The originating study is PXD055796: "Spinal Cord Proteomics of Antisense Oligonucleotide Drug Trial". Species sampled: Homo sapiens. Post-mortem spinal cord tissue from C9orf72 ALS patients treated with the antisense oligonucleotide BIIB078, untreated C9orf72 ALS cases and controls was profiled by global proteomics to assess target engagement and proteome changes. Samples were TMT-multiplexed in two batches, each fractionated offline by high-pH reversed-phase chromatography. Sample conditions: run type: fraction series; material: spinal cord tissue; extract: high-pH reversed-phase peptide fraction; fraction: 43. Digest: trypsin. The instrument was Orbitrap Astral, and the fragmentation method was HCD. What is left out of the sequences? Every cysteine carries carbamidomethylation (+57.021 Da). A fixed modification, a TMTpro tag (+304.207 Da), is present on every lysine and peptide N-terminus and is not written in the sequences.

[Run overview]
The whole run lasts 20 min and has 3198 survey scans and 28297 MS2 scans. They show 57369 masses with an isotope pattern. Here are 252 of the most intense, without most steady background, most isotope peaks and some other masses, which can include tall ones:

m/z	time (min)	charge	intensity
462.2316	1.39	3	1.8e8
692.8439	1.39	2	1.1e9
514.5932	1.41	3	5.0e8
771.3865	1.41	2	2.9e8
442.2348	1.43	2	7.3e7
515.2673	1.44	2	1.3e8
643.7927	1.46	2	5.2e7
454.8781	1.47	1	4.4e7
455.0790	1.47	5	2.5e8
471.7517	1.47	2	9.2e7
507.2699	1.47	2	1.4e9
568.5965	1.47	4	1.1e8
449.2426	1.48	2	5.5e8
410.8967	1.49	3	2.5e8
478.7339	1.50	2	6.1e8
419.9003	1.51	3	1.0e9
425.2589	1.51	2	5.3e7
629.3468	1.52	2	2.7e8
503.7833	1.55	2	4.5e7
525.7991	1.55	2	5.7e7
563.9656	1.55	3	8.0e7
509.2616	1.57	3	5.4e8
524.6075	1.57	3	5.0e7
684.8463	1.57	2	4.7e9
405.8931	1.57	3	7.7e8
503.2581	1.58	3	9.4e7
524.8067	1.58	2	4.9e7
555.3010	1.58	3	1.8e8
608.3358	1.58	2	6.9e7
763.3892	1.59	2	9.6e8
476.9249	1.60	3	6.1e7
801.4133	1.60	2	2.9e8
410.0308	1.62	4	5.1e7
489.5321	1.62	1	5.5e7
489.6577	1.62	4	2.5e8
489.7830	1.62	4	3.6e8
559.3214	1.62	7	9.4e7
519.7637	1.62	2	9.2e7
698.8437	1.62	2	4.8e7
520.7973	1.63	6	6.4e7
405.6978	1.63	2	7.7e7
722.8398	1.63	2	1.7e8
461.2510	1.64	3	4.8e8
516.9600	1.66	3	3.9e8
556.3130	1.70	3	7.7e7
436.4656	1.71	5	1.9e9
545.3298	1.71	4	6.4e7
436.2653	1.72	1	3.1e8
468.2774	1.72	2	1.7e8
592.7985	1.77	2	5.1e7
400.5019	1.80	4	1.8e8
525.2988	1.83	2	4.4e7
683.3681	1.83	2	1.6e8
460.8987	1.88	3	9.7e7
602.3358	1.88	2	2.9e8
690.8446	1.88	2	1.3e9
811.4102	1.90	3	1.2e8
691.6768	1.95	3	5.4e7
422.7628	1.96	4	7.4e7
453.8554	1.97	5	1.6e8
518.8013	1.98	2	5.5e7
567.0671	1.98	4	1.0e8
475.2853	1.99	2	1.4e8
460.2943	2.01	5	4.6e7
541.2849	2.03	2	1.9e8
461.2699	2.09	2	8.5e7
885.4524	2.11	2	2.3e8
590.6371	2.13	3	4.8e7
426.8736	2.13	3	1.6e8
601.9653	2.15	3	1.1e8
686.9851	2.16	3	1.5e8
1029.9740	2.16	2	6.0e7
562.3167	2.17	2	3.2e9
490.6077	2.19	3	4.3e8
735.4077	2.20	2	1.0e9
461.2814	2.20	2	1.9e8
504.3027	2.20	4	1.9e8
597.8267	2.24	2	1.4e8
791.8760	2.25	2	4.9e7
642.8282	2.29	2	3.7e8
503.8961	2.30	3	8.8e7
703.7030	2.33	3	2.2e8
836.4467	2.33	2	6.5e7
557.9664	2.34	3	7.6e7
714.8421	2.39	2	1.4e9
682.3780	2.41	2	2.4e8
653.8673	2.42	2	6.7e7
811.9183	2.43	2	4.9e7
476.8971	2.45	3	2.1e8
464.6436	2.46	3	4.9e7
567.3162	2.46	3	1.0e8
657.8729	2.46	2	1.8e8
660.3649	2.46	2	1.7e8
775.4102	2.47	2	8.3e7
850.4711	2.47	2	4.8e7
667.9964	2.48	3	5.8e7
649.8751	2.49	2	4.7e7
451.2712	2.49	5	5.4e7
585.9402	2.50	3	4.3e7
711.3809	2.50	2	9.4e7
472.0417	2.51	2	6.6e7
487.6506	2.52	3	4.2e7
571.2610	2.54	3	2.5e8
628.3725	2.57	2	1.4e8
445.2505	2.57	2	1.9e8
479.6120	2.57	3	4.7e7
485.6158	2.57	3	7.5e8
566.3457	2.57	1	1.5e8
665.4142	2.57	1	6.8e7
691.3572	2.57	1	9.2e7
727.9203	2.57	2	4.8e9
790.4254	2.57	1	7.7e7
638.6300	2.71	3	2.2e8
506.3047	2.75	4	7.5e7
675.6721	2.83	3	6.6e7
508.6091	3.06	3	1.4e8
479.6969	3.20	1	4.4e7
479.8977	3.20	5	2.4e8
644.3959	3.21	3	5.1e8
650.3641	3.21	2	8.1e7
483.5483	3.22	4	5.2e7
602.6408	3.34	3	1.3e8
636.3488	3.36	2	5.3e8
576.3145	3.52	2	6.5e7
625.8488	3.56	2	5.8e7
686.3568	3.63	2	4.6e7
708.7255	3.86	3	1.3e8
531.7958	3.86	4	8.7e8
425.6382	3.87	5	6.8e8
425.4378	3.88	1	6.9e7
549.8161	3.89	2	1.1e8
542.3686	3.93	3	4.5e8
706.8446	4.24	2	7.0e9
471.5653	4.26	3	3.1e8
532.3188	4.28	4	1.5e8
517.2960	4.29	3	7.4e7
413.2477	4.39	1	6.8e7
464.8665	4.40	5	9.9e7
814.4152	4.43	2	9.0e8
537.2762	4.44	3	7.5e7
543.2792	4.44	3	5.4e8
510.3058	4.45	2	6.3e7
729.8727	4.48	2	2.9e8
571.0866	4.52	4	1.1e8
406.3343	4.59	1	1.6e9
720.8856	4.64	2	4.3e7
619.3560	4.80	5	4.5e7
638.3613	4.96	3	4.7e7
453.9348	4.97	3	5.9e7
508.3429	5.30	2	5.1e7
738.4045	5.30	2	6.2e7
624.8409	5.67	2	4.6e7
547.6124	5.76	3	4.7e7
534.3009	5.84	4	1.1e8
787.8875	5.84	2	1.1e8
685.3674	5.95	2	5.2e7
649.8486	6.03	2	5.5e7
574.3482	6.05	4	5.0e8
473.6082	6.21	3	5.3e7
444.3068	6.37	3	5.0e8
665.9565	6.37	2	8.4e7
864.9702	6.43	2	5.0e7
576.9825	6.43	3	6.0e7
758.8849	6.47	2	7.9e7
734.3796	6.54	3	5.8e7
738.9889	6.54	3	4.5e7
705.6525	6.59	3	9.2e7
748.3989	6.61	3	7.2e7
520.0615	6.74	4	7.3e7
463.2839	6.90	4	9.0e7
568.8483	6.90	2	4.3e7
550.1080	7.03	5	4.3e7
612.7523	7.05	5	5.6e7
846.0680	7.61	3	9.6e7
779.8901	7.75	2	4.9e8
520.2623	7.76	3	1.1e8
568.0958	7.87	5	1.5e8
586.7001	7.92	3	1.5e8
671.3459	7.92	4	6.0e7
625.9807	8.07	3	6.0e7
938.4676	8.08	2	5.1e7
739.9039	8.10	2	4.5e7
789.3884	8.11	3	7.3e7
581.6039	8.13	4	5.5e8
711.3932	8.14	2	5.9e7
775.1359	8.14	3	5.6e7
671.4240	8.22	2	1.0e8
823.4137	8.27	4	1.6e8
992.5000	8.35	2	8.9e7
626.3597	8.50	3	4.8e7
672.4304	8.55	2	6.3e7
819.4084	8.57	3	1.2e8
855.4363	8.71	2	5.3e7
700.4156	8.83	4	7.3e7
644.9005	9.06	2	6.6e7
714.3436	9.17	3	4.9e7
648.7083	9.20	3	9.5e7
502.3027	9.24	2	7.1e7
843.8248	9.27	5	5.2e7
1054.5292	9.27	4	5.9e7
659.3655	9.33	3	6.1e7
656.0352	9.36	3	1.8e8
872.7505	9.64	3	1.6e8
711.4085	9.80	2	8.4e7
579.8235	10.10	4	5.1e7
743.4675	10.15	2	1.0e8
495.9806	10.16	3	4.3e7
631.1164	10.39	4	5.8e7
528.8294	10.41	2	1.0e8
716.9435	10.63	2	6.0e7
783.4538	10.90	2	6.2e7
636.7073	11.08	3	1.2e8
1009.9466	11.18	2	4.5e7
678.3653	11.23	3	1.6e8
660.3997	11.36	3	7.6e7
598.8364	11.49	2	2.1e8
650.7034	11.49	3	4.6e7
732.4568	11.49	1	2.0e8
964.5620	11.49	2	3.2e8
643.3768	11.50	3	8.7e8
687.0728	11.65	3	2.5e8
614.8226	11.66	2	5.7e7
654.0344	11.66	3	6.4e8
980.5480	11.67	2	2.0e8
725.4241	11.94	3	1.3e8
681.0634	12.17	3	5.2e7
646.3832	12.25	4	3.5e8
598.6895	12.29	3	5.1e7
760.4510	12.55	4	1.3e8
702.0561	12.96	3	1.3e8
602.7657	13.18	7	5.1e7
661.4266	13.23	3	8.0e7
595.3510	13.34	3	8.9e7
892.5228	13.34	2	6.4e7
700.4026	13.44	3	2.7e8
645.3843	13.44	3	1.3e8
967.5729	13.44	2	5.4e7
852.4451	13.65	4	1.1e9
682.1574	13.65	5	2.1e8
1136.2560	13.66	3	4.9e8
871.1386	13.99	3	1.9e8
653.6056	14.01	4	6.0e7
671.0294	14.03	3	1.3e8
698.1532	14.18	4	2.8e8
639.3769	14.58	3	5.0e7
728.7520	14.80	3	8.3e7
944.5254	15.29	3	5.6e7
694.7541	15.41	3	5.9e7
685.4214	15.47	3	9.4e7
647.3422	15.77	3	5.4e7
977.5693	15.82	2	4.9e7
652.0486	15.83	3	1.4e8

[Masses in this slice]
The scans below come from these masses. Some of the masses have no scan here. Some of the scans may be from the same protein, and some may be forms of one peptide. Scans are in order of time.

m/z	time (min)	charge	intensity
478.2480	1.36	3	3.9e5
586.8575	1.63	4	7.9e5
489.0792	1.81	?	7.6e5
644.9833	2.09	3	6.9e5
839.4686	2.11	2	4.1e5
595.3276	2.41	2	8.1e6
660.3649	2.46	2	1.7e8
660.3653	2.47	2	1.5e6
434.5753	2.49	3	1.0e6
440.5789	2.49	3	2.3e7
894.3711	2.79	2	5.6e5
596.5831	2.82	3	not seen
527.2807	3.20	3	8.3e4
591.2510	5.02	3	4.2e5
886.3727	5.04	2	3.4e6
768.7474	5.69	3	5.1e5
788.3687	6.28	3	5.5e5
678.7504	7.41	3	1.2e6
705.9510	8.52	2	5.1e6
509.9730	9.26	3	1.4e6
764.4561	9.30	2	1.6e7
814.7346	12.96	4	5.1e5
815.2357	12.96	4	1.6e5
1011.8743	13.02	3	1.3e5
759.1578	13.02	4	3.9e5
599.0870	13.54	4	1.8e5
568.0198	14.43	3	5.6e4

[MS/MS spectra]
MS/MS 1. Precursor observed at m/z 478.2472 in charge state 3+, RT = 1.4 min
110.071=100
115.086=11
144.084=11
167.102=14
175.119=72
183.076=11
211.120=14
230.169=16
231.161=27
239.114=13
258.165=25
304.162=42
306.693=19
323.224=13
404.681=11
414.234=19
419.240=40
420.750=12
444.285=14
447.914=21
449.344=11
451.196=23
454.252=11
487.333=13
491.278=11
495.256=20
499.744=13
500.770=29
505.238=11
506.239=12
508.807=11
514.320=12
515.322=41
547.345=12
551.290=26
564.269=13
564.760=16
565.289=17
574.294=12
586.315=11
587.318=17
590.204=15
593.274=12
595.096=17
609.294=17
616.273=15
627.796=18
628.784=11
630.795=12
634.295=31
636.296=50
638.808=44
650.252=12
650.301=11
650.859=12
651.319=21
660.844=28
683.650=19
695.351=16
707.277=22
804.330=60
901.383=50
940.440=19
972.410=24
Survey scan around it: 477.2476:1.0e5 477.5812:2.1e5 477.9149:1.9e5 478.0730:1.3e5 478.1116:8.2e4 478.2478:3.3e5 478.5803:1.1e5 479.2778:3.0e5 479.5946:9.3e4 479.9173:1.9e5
Candidate peptides:
#1 RAPPGGCEER: very high
Labelled peaks: 175.12: y1; 231.16: b1 2+; 258.17: b2-NH3 2+; 304.16: y2; 306.69: b3-NH3 2+; 420.75: b6 2+; 451.20: y8 2+; 500.77: b7 2+; 515.32: b2-NH3; 565.29: b8 2+; 650.25: y5; 707.28: y6; 804.33: y7; 901.38: y8; 972.41: y9

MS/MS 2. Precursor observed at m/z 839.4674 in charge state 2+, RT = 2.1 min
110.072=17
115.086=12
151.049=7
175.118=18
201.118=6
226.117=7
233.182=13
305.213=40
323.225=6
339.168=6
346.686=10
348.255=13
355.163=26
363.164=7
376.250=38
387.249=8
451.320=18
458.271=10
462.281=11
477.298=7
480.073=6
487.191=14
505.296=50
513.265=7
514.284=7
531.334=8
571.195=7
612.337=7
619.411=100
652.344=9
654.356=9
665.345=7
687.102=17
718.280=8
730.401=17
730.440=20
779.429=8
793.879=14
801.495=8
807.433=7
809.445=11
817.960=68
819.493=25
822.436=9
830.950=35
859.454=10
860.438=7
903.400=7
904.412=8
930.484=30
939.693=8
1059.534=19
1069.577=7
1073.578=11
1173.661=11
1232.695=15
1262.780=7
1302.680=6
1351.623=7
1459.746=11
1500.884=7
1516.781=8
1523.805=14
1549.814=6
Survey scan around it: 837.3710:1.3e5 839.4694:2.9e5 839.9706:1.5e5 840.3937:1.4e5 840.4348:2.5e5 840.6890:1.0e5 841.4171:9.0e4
Candidate peptides:
#1 AEPQEAEPAK: very high
Labelled peaks: 226.12: internal-PQ; 305.21: tag ion; 348.26: a1; 355.16: internal-EPQ; 376.25: b1; 451.32: y1; 477.30: a2; 505.30: b2; 619.41: y3; 730.40: b4; 730.44: y4-H2O; 819.49: y5; 830.95: precursor-NH3 2+; 859.45: b5; 930.48: b6; 1059.53: b7; 1173.66: y8; 1302.68: y9

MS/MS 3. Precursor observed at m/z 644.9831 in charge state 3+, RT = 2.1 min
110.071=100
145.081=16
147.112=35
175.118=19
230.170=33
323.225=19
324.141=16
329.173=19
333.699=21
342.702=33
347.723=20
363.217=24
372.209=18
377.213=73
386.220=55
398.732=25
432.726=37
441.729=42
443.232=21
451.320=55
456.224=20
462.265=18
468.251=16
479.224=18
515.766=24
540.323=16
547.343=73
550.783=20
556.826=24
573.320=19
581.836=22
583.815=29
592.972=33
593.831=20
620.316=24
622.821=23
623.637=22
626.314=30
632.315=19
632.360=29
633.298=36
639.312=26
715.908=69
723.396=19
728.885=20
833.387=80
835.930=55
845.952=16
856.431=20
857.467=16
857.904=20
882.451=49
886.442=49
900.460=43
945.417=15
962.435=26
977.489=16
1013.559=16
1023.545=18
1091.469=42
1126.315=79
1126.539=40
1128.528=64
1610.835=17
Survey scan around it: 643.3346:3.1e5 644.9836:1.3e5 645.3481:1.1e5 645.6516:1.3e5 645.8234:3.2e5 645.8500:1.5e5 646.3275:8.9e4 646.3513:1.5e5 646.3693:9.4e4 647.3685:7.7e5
Candidate peptides:
#1 LEHSAEEPNSSSWR: very high
Labelled peaks: 110.07: H immonium; 175.12: y1; 333.70: b3-H2O 2+; 342.70: b3 2+; 377.21: b4-H2O 2+; 386.22: b4 2+; 547.34: b2; 550.78: b7 2+; 639.31: precursor-NH3 3+; 833.39: y7; 945.42: y8-NH3; 962.44: y8; 1091.47: y9

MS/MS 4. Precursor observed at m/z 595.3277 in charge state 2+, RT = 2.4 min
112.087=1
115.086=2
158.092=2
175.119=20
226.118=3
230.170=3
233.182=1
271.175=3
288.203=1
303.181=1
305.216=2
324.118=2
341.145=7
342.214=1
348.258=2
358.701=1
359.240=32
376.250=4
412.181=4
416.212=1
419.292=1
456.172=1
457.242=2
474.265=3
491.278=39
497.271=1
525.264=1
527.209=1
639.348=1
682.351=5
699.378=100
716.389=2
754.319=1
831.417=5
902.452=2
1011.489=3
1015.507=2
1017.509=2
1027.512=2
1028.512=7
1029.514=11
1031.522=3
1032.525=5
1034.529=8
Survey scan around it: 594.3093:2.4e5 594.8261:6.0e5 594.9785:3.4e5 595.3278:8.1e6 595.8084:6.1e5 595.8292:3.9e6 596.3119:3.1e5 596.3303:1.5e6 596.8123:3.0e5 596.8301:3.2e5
Candidate peptides:
#1 ADPQDALR: very high
Labelled peaks: 112.09: R-NH3 immonium; 158.09: y1-NH3; 175.12: y1; 226.12: internal-PQ; 271.18: y2-NH3; 288.20: y2; 305.22: tag ion; 341.15: internal-DPQ; 342.21: y3-NH3; 348.26: a1; 359.24: y3; 376.25: b1; 412.18: internal-PQDA; 456.17: internal-DPQD; 457.24: y4-NH3; 474.27: y4; 491.28: b2; 525.26: internal-PQDAL; 682.35: y6-NH3; 699.38: y6; 716.39: b4; 831.42: b5; 902.45: b6

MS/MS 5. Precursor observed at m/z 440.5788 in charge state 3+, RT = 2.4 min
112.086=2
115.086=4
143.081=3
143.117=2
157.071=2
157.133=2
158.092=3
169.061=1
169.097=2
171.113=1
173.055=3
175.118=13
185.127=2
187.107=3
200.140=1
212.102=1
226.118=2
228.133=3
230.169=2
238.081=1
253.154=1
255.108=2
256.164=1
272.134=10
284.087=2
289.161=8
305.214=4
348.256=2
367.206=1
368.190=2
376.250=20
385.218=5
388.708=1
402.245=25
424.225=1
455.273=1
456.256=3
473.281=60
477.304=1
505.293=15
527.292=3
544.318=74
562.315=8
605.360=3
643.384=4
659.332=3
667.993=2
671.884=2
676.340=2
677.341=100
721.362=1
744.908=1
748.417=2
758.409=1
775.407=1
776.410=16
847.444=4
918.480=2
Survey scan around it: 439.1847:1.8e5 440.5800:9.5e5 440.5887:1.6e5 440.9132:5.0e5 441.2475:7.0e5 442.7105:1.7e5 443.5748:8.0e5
Candidate peptides:
#1 AEGDVAALNR: very high
Labelled peaks: 112.09: R-NH3 immonium; 115.09: internal-AA-CO; 143.08: internal-AA; 143.12: internal-VA-CO; 157.13: internal-AL-CO; 158.09: y1-NH3; 171.11: internal-VA; 173.06: internal-GD; 175.12: y1; 185.13: internal-AL; 200.14: internal-LN-CO; 228.13: internal-LN; 256.16: internal-AAL; 272.13: y2-NH3; 289.16: y2; 305.21: tag ion; 348.26: a1; 376.25: b1; 385.22: y3-NH3; 402.25: y3; 455.27: y4-H2O; 456.26: y4-NH3; 473.28: y4; 505.29: b2; 527.29: y5-NH3; 544.32: y5; 562.32: b3; 643.38: y6; 659.33: b4-H2O; 677.34: b4; 748.42: a5; 758.41: y7; 776.41: b5; 847.44: b6; 918.48: b7

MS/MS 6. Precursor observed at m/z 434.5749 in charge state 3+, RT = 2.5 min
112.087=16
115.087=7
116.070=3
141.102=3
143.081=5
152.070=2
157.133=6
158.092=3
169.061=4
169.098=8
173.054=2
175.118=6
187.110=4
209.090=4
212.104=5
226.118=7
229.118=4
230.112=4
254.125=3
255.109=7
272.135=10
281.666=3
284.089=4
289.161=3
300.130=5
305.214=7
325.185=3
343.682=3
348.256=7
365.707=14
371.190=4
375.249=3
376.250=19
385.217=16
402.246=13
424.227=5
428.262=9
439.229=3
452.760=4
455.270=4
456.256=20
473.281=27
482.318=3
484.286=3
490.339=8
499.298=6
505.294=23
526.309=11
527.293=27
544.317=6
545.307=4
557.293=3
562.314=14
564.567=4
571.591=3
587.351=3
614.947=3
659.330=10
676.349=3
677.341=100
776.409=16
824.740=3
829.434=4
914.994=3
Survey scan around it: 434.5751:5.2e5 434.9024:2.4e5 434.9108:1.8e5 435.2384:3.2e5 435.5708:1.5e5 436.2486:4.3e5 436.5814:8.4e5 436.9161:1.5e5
Candidate peptides: unknown

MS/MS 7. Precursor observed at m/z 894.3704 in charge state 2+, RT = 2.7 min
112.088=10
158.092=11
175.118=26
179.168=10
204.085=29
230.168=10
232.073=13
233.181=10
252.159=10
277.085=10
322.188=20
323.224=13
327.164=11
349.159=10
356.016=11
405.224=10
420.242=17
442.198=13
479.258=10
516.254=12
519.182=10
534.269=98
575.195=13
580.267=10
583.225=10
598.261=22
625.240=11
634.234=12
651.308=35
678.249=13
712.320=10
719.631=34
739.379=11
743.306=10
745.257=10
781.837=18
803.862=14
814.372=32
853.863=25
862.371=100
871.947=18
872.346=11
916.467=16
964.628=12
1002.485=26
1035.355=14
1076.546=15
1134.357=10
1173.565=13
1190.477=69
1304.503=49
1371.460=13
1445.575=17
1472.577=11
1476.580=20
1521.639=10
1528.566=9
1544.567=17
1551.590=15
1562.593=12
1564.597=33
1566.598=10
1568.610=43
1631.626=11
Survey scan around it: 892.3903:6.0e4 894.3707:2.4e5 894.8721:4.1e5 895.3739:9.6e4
Candidate peptides:
#1 DCAYCTDEM(+15.99)FR: very high
Labelled peaks: 112.09: R-NH3 immonium; 158.09: y1-NH3; 175.12: y1; 322.19: y2; 405.22: y3-CH4SO; 420.24: b1; 534.27: y4-CH4SO; 580.27: b2; 598.26: y4; 651.31: b3; 814.37: b4; 862.37: precursor-CH4SO 2+; 1190.48: b7; 1304.50: y10-CH4SO

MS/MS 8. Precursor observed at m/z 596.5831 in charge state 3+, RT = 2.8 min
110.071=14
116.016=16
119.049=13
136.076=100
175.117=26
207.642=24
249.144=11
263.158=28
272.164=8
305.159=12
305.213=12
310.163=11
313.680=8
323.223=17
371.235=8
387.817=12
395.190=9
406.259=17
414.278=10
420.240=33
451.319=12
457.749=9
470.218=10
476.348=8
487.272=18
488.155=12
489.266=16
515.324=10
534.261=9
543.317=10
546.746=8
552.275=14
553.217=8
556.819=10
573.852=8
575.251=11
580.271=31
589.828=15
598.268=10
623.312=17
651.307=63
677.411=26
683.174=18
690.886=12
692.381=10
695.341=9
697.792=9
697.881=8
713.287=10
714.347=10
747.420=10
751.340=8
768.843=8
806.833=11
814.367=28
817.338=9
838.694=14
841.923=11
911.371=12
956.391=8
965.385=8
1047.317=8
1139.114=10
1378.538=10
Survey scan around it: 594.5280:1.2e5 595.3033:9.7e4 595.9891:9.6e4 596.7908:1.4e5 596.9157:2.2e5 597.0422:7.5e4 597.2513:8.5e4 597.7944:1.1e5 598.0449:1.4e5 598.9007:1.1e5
Same neutral mass as scan 7, at another charge and at about the same time. Shared peaks include that scan's b1, b2, b3, b4, y1 and y4.
Candidate peptides:
#1 DCAYCTDEM(+15.99)FR: very high
Labelled peaks: 136.08: Y immonium; 175.12: y1; 305.16: y2-NH3; 305.21: tag ion; 420.24: b1; 534.26: y4-CH4SO; 552.28: a2; 575.25: precursor-CH4SO 3+; 580.27: b2; 598.27: y4; 623.31: a3; 651.31: b3; 713.29: y5; 814.37: b4; 956.39: b5-H2O

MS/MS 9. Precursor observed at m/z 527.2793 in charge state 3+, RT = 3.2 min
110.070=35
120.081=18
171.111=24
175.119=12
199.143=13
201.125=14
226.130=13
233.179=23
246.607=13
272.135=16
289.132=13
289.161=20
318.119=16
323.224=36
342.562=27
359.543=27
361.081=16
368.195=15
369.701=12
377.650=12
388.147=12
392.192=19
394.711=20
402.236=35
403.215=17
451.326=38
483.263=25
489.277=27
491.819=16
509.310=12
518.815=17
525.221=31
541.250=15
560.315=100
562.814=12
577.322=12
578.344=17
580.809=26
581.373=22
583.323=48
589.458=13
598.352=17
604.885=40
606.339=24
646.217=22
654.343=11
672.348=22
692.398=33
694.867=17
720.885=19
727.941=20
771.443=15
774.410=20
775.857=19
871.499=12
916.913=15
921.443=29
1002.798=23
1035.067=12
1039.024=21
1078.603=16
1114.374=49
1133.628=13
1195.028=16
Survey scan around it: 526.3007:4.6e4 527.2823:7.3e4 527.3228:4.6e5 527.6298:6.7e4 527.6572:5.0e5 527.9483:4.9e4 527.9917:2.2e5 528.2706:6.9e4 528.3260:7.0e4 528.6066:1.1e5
Candidate peptides:
#1 ETAEADVASLNR: very high
Labelled peaks: 175.12: y1; 272.14: y2-NH3; 289.16: y2; 489.28: y4; 560.32: y5; 578.34: a3; 606.34: b3; 774.41: y7; 921.44: b6

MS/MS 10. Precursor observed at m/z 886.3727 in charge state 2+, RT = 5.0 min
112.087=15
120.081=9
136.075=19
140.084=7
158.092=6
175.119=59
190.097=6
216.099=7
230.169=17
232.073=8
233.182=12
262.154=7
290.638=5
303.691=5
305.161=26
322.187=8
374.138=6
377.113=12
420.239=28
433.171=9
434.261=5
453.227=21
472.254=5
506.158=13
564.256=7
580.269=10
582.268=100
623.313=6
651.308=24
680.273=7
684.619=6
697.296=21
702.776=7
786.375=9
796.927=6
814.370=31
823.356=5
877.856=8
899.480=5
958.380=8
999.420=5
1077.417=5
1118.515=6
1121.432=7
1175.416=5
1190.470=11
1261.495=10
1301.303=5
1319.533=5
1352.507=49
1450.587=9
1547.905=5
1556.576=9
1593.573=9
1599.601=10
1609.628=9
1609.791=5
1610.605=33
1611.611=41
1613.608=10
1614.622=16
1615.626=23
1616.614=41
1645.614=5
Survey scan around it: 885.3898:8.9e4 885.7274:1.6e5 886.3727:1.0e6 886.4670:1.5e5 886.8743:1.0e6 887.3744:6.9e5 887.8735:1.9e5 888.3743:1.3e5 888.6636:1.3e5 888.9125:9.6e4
Against scan 7, this peptide measures about 16.00 Da lighter. The peaks in common include that scan's b1, b2, b3, b4, b7, y1 and y2. Shifted by that mass: scan 7's y4 to 582.27.
Candidate peptides:
#1 DCAYCTDEMFR: very high
Labelled peaks: 112.09: R-NH3 immonium; 120.08: F immonium; 136.08: Y immonium; 158.09: y1-NH3; 175.12: y1; 232.07: internal-CA; 305.16: y2-NH3; 322.19: y2; 377.11: internal-CTD; 420.24: b1; 453.23: y3; 564.26: y4-H2O; 580.27: b2; 582.27: y4; 623.31: a3; 651.31: b3; 680.27: y5-NH3; 697.30: y5; 786.38: a4; 814.37: b4; 877.86: precursor-NH3 2+; 958.38: y7; 1121.43: y8; 1190.47: b7; 1319.53: b8; 1352.51: y10

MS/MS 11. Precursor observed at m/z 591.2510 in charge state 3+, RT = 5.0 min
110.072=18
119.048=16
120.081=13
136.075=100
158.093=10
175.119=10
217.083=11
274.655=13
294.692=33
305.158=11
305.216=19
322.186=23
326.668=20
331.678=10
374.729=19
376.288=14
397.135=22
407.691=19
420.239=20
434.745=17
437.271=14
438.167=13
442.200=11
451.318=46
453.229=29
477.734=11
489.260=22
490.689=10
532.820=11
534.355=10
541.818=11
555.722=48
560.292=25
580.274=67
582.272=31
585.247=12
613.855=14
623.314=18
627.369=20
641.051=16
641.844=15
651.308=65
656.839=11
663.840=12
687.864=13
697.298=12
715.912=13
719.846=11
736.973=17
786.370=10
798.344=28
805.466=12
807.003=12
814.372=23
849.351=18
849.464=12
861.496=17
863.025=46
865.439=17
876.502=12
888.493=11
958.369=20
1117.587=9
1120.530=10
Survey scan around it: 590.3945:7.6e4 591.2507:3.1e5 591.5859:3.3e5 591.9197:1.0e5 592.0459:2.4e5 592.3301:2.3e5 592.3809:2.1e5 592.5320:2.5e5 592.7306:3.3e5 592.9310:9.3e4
Same neutral mass as scan 10, at another charge and at about the same time. The peaks in common include that scan's b3, b4, y1, y2, y3, y4, y5 and y7.
Candidate peptides:
#1 DCAYCTDEMFR: very high
Labelled peaks: 120.08: F immonium; 136.08: Y immonium; 158.09: y1-NH3; 175.12: y1; 305.16: y2-NH3; 305.22: tag ion; 322.19: y2; 420.24: b1; 453.23: y3; 580.27: b2; 582.27: y4; 585.25: precursor-H2O 3+; 623.31: a3; 651.31: b3; 697.30: y5; 798.34: y6; 814.37: b4; 958.37: y7

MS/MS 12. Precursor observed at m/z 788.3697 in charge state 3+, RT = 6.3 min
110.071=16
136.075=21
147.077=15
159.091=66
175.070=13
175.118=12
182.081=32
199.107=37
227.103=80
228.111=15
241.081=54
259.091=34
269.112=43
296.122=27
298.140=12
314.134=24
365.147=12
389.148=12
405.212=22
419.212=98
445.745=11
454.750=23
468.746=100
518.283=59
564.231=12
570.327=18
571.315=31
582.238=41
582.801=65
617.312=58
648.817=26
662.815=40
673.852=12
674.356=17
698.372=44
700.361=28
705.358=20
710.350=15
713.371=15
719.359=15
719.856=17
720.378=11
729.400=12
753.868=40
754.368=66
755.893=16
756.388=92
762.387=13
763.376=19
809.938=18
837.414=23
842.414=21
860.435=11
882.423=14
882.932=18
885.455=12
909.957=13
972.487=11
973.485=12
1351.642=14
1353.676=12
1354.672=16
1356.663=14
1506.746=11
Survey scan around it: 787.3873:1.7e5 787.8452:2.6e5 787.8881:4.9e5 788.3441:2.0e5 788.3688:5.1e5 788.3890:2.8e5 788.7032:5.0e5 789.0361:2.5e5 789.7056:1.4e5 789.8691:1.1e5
Candidate peptides:
#1 EHEHVVECISWAPESSY: very high
Labelled peaks: 110.07: H immonium; 136.08: Y immonium; 147.08: internal-SS-CO; 159.09: W immonium; 175.07: internal-SS; 182.08: y1; 199.11: internal-PE-CO; 227.10: internal-PE; 269.11: y2; 296.12: internal-PES-H2O; 298.14: internal-APE; 314.13: internal-PES; 389.15: internal-VEC; 419.21: b4 2+; 468.75: b5 2+; 518.28: b6 2+; 564.23: y5-H2O; 571.32: b2; 582.24: y5; 582.80: b7 2+; 662.82: b8 2+; 700.36: b3; 710.35: b9-H2O 2+; 719.36: b9 2+; 719.86: b9 2+ M+1; 753.87: b10-H2O 2+; 754.37: b10-H2O 2+ M+1; 837.41: b4; 882.42: b12-H2O 2+; 1506.75: b10-H2O

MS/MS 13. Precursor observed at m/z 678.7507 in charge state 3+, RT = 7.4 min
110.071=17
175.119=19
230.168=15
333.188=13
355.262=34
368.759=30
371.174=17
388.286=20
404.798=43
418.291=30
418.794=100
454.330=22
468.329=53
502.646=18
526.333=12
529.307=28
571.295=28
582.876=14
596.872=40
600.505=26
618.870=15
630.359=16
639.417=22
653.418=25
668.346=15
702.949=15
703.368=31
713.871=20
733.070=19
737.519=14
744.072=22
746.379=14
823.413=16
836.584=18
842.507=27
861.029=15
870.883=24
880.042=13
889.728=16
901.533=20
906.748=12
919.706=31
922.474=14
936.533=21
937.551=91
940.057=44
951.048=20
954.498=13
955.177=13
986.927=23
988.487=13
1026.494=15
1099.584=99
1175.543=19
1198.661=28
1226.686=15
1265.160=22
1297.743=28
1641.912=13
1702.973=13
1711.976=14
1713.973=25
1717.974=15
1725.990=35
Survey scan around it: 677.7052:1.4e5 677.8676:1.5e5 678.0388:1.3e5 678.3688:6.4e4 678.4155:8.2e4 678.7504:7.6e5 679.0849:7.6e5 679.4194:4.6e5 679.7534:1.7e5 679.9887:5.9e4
Candidate peptides:
#1 KVVPCLVTPVTGR: very high
Labelled peaks: 175.12: y1; 333.19: y3; 371.17: internal-PCL; 418.79: b2 2+; 468.33: b3 2+; 529.31: y5; 571.30: internal-PCLVT; 596.87: b5 2+; 630.36: y6; 653.42: b6 2+; 668.35: internal-PCLVTP; 702.95: b7 2+; 737.52: b1; 836.58: b2; 842.51: y8; 1099.58: y10; 1198.66: y11; 1297.74: y12

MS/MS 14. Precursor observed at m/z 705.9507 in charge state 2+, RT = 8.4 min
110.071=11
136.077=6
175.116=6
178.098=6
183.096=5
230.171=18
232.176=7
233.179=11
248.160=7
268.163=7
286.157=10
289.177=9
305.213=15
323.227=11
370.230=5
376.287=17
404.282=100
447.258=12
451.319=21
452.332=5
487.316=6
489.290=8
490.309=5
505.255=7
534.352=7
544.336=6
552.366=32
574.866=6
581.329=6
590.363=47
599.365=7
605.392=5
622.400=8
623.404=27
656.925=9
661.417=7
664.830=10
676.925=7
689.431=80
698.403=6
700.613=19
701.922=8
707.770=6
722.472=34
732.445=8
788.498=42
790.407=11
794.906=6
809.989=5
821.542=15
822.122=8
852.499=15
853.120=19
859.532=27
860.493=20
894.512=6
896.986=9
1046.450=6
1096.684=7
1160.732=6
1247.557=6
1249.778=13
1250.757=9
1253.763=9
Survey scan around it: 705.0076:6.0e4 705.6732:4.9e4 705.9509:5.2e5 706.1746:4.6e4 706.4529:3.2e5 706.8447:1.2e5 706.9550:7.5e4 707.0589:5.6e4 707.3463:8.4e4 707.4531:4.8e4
Candidate peptides:
#1 VWVVATK: very high
Labelled peaks: 286.16: internal-WV; 305.21: tag ion; 376.29: a1; 404.28: b1; 451.32: y1; 534.35: y2-H2O; 552.37: y2; 590.36: b2; 605.39: y3-H2O; 623.40: y3; 689.43: b3; 722.47: y4; 788.50: b4; 821.54: y5; 859.53: b5

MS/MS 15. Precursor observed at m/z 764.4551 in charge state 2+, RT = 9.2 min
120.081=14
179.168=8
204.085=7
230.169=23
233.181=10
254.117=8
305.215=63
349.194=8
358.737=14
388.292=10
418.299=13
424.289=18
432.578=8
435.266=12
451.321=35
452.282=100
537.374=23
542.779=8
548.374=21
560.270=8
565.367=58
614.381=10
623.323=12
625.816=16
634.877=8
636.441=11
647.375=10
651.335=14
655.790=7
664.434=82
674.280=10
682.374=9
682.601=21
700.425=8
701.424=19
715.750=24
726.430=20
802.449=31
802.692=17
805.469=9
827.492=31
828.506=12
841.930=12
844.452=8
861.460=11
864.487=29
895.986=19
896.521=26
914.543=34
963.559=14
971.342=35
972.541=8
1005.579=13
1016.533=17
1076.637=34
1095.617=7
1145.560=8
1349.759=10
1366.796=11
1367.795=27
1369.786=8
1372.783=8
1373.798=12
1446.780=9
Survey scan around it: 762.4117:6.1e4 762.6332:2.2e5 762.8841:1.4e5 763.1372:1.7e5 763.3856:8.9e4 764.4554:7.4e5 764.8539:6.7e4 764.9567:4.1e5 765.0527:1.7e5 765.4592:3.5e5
Candidate peptides:
#1 FIVYSYK: very high
Labelled peaks: 120.08: F immonium; 305.22: tag ion; 424.29: a1; 451.32: y1; 452.28: b1; 537.37: a2; 565.37: b2; 614.38: y2; 636.44: a3; 664.43: b3; 701.42: y3; 827.49: b4; 864.49: y4; 896.52: b5-H2O; 914.54: b5; 963.56: y5; 1076.64: y6

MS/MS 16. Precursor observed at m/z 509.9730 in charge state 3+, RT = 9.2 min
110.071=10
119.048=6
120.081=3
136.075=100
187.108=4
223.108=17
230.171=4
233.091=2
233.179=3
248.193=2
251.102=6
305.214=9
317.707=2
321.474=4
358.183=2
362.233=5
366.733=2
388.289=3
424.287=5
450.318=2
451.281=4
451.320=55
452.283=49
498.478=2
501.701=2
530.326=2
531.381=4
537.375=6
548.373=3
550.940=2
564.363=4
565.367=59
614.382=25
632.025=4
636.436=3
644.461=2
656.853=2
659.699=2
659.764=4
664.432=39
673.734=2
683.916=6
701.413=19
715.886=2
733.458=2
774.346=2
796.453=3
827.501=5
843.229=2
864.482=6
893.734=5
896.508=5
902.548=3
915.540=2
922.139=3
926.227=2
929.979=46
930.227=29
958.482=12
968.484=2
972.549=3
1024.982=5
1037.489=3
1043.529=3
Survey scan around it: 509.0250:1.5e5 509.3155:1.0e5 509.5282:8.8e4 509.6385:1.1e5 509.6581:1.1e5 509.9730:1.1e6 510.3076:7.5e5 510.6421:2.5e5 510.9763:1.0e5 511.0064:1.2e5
Same neutral mass as scan 15, in a different charge state and at about the same time. Recurring here: that scan's b1, b2, b3, b4, y1, y2, y3 and y4.
Candidate peptides:
#1 FIVYSYK: very high
Labelled peaks: 120.08: F immonium; 136.08: Y immonium; 223.11: internal-YS-CO; 233.09: internal-YS-H2O; 251.10: internal-YS; 305.21: tag ion; 424.29: a1; 451.32: y1; 452.28: b1; 537.38: a2; 565.37: b2; 614.38: y2; 636.44: a3; 664.43: b3; 701.41: y3; 827.50: b4; 864.48: y4; 896.51: b5-H2O

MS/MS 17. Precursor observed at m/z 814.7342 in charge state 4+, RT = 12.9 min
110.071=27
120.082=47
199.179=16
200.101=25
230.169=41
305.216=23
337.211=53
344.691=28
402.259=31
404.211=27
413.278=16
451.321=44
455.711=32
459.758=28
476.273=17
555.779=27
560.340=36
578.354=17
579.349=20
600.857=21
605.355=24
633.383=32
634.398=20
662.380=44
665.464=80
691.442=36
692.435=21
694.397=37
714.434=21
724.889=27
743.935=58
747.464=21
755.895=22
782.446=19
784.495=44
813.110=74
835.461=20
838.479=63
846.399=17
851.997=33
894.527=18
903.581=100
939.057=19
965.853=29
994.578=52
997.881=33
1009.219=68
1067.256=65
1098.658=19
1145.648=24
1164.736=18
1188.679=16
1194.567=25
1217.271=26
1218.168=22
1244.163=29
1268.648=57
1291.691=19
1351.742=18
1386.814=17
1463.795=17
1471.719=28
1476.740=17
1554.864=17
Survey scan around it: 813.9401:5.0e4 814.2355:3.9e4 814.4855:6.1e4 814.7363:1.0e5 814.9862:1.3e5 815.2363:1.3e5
Candidate peptides:
#1 SVSLIVFLTDGKPTVGETHTLK with an M+1 precursor: low
Labelled peaks: 110.07: H immonium; 120.08: F immonium; 305.22: tag ion; 413.28: internal-VSLI; 451.32: y1; 560.34: b3-H2O; 578.35: b3; 665.46: y3; 691.44: b4; 784.50: y4-H2O; 903.58: b6; 1188.68: y8; 1386.81: y10

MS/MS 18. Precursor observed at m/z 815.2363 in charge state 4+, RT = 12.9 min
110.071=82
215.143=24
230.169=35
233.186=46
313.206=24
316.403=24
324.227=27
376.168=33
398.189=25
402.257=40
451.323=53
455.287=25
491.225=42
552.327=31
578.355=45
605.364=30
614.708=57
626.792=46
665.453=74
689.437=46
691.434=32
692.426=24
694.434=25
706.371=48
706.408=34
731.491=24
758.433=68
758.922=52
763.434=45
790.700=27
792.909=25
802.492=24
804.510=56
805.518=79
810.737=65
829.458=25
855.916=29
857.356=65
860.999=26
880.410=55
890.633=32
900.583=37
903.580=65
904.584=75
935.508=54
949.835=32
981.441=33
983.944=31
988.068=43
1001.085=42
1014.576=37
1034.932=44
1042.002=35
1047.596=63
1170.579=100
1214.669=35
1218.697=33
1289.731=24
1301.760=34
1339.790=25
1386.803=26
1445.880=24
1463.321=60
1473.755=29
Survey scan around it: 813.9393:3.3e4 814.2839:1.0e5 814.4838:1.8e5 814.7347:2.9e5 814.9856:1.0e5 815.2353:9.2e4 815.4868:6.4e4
Candidate peptides:
#1 SVSLIVFLTDGKPTVGETHTLK with an M+3 precursor: high
Labelled peaks: 110.07: H immonium; 324.23: y3-H2O 2+; 451.32: y1; 578.36: b3; 605.36: internal-DGK; 665.45: y3; 691.43: b4; 706.41: internal-TDGK; 804.51: b5; 805.52: b5 M+1; 903.58: b6; 904.58: b6 M+1; 1014.58: y6-H2O; 1218.70: b18-NH3 2+; 1289.73: y9; 1386.80: y10

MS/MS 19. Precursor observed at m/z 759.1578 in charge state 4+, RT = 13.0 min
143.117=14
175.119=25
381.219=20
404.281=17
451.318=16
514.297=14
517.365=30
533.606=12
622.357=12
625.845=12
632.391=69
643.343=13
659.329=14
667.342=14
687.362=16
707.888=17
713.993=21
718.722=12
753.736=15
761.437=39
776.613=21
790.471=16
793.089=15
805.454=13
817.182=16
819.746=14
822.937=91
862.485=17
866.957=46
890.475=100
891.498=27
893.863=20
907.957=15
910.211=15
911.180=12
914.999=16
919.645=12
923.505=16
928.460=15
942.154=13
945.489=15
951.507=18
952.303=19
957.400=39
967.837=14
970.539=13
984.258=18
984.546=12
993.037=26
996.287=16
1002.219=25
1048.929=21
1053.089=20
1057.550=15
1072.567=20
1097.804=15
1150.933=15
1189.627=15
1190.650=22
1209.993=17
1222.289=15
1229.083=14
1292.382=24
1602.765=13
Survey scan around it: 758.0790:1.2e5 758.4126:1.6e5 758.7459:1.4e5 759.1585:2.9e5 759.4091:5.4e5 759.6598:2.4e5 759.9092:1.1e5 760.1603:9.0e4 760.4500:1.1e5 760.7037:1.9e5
Candidate peptides:
#1 VLDEELEGISPDELKDELPER: very high
Labelled peaks: 175.12: y1; 404.28: b1; 514.30: y4; 517.37: b2; 632.39: b3; 643.34: y5; 707.89: y9-H2O 2+; 761.44: b4; 822.94: y11 2+; 862.49: a5; 890.48: b5; 951.51: y14 2+; 1072.57: y16 2+; 1189.63: b8; 1190.65: y7

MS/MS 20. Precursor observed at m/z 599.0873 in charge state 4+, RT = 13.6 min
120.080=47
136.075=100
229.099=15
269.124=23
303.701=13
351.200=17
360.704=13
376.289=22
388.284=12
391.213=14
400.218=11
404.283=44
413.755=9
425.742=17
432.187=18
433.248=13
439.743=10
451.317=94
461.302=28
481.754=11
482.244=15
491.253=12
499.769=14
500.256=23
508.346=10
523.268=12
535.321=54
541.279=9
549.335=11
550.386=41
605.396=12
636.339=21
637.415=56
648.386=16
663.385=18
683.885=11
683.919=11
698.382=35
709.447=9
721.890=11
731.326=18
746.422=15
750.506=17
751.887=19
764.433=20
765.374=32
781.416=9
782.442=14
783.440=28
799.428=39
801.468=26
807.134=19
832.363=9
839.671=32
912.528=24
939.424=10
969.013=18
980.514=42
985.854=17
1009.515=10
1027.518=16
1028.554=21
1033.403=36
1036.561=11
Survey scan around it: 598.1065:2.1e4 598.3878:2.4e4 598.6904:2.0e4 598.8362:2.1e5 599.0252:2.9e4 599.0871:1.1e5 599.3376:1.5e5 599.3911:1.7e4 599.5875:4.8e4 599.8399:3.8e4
Candidate peptides:
#1 VMYTPMAPGNYLISVK with an M+1 precursor: very high
Labelled peaks: 136.08: Y immonium; 269.12: internal-PGN; 376.29: a1; 404.28: b1; 432.19: internal-PGNY; 451.32: y1; 535.32: b2; 550.39: y2; 637.42: y3; 698.38: b3; 750.51: y4; 781.42: b4-H2O; 799.43: b4; 1009.52: b6-H2O; 1027.52: b6

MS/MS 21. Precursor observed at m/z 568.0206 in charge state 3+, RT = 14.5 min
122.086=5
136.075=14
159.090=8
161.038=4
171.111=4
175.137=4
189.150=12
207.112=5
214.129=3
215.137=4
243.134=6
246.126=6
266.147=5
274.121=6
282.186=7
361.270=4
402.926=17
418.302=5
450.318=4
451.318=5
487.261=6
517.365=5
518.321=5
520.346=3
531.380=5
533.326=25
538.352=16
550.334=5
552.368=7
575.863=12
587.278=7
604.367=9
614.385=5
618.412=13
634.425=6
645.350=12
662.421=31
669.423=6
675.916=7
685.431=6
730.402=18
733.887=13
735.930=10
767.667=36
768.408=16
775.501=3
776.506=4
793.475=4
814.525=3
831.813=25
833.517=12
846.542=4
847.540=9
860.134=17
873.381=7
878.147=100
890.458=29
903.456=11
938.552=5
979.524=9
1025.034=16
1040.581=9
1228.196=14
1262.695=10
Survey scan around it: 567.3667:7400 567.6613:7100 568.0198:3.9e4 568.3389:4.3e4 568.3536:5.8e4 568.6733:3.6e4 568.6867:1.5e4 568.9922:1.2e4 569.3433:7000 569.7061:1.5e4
Candidate peptides:
#1 LLMIAIEYK: high
Labelled peaks: 136.08: Y immonium; 451.32: y1; 531.38: b2; 614.39: y2; 634.43: a3; 662.42: b3; 775.50: b4; 846.54: b5

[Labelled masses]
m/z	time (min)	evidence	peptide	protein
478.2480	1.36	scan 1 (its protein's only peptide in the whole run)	RAPPGGCEER	EXOSC6 (rests on one peptide)
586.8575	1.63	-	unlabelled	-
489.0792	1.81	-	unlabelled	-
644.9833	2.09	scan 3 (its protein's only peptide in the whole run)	LEHSAEEPNSSSWR	BAIAP3 (rests on one peptide)
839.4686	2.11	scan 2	AEPQEAEPAK	AKAP12
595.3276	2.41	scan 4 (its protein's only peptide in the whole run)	ADPQDALR	RABGGTA (rests on one peptide)
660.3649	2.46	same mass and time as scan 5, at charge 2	AEGDVAALNR	TPM4
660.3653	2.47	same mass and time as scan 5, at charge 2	AEGDVAALNR	TPM4
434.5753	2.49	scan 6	unlabelled	-
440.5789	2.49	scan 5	AEGDVAALNR	TPM4
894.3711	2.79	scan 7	DCAYCTDEM(+15.99)FR	ITGB4
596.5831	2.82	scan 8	DCAYCTDEM(+15.99)FR	ITGB4
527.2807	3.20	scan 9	ETAEADVASLNR	a variant or close relative of TPM4
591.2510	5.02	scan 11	DCAYCTDEMFR	ITGB4
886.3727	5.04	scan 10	DCAYCTDEMFR	ITGB4
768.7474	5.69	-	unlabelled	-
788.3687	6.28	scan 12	EHEHVVECISWAPESSY	PAFAH1B1
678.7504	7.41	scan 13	KVVPCLVTPVTGR	FLNB
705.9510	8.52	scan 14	VWVVATK	PAFAH1B1
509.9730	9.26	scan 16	FIVYSYK	GMFB
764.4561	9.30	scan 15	FIVYSYK	GMFB
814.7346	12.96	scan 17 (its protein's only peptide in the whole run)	SVSLIVFLTDGKPTVGETHTLK with an M+1 precursor (uncertain)	ITIH5, if the peptide is right (rests on one peptide)
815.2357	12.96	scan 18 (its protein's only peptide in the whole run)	SVSLIVFLTDGKPTVGETHTLK with an M+3 precursor	ITIH5 (rests on one peptide)
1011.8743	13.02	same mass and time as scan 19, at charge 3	VLDEELEGISPDELKDELPER	GMFB
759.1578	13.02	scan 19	VLDEELEGISPDELKDELPER	GMFB
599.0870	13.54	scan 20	VMYTPMAPGNYLISVK with an M+1 precursor	FLNB
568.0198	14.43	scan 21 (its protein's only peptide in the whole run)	LLMIAIEYK	KCNMA1 (rests on one peptide)

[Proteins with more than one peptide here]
- Scans 5 and 9: 2 peptides of Tropomyosin alpha-4 chain (TPM4, P67936) or of its close relatives.
- Scans 12 and 14: 2 peptides of Platelet-activating factor acetylhydrolase IB subunit beta (PAFAH1B1, P43034). These scans cover residues 260-266 and 274-290 of its 410 residues.
- Scans 13 and 20: 2 peptides of Filamin-B (FLNB, O75369). These scans cover residues 987-999 and 2440-2455 of its 2602 residues.
- Scans 15, 16 and 19: 2 peptides of Glia maturation factor beta (GMFB, P60983). These scans cover residues 44-64 and 68-74 of its 142 residues.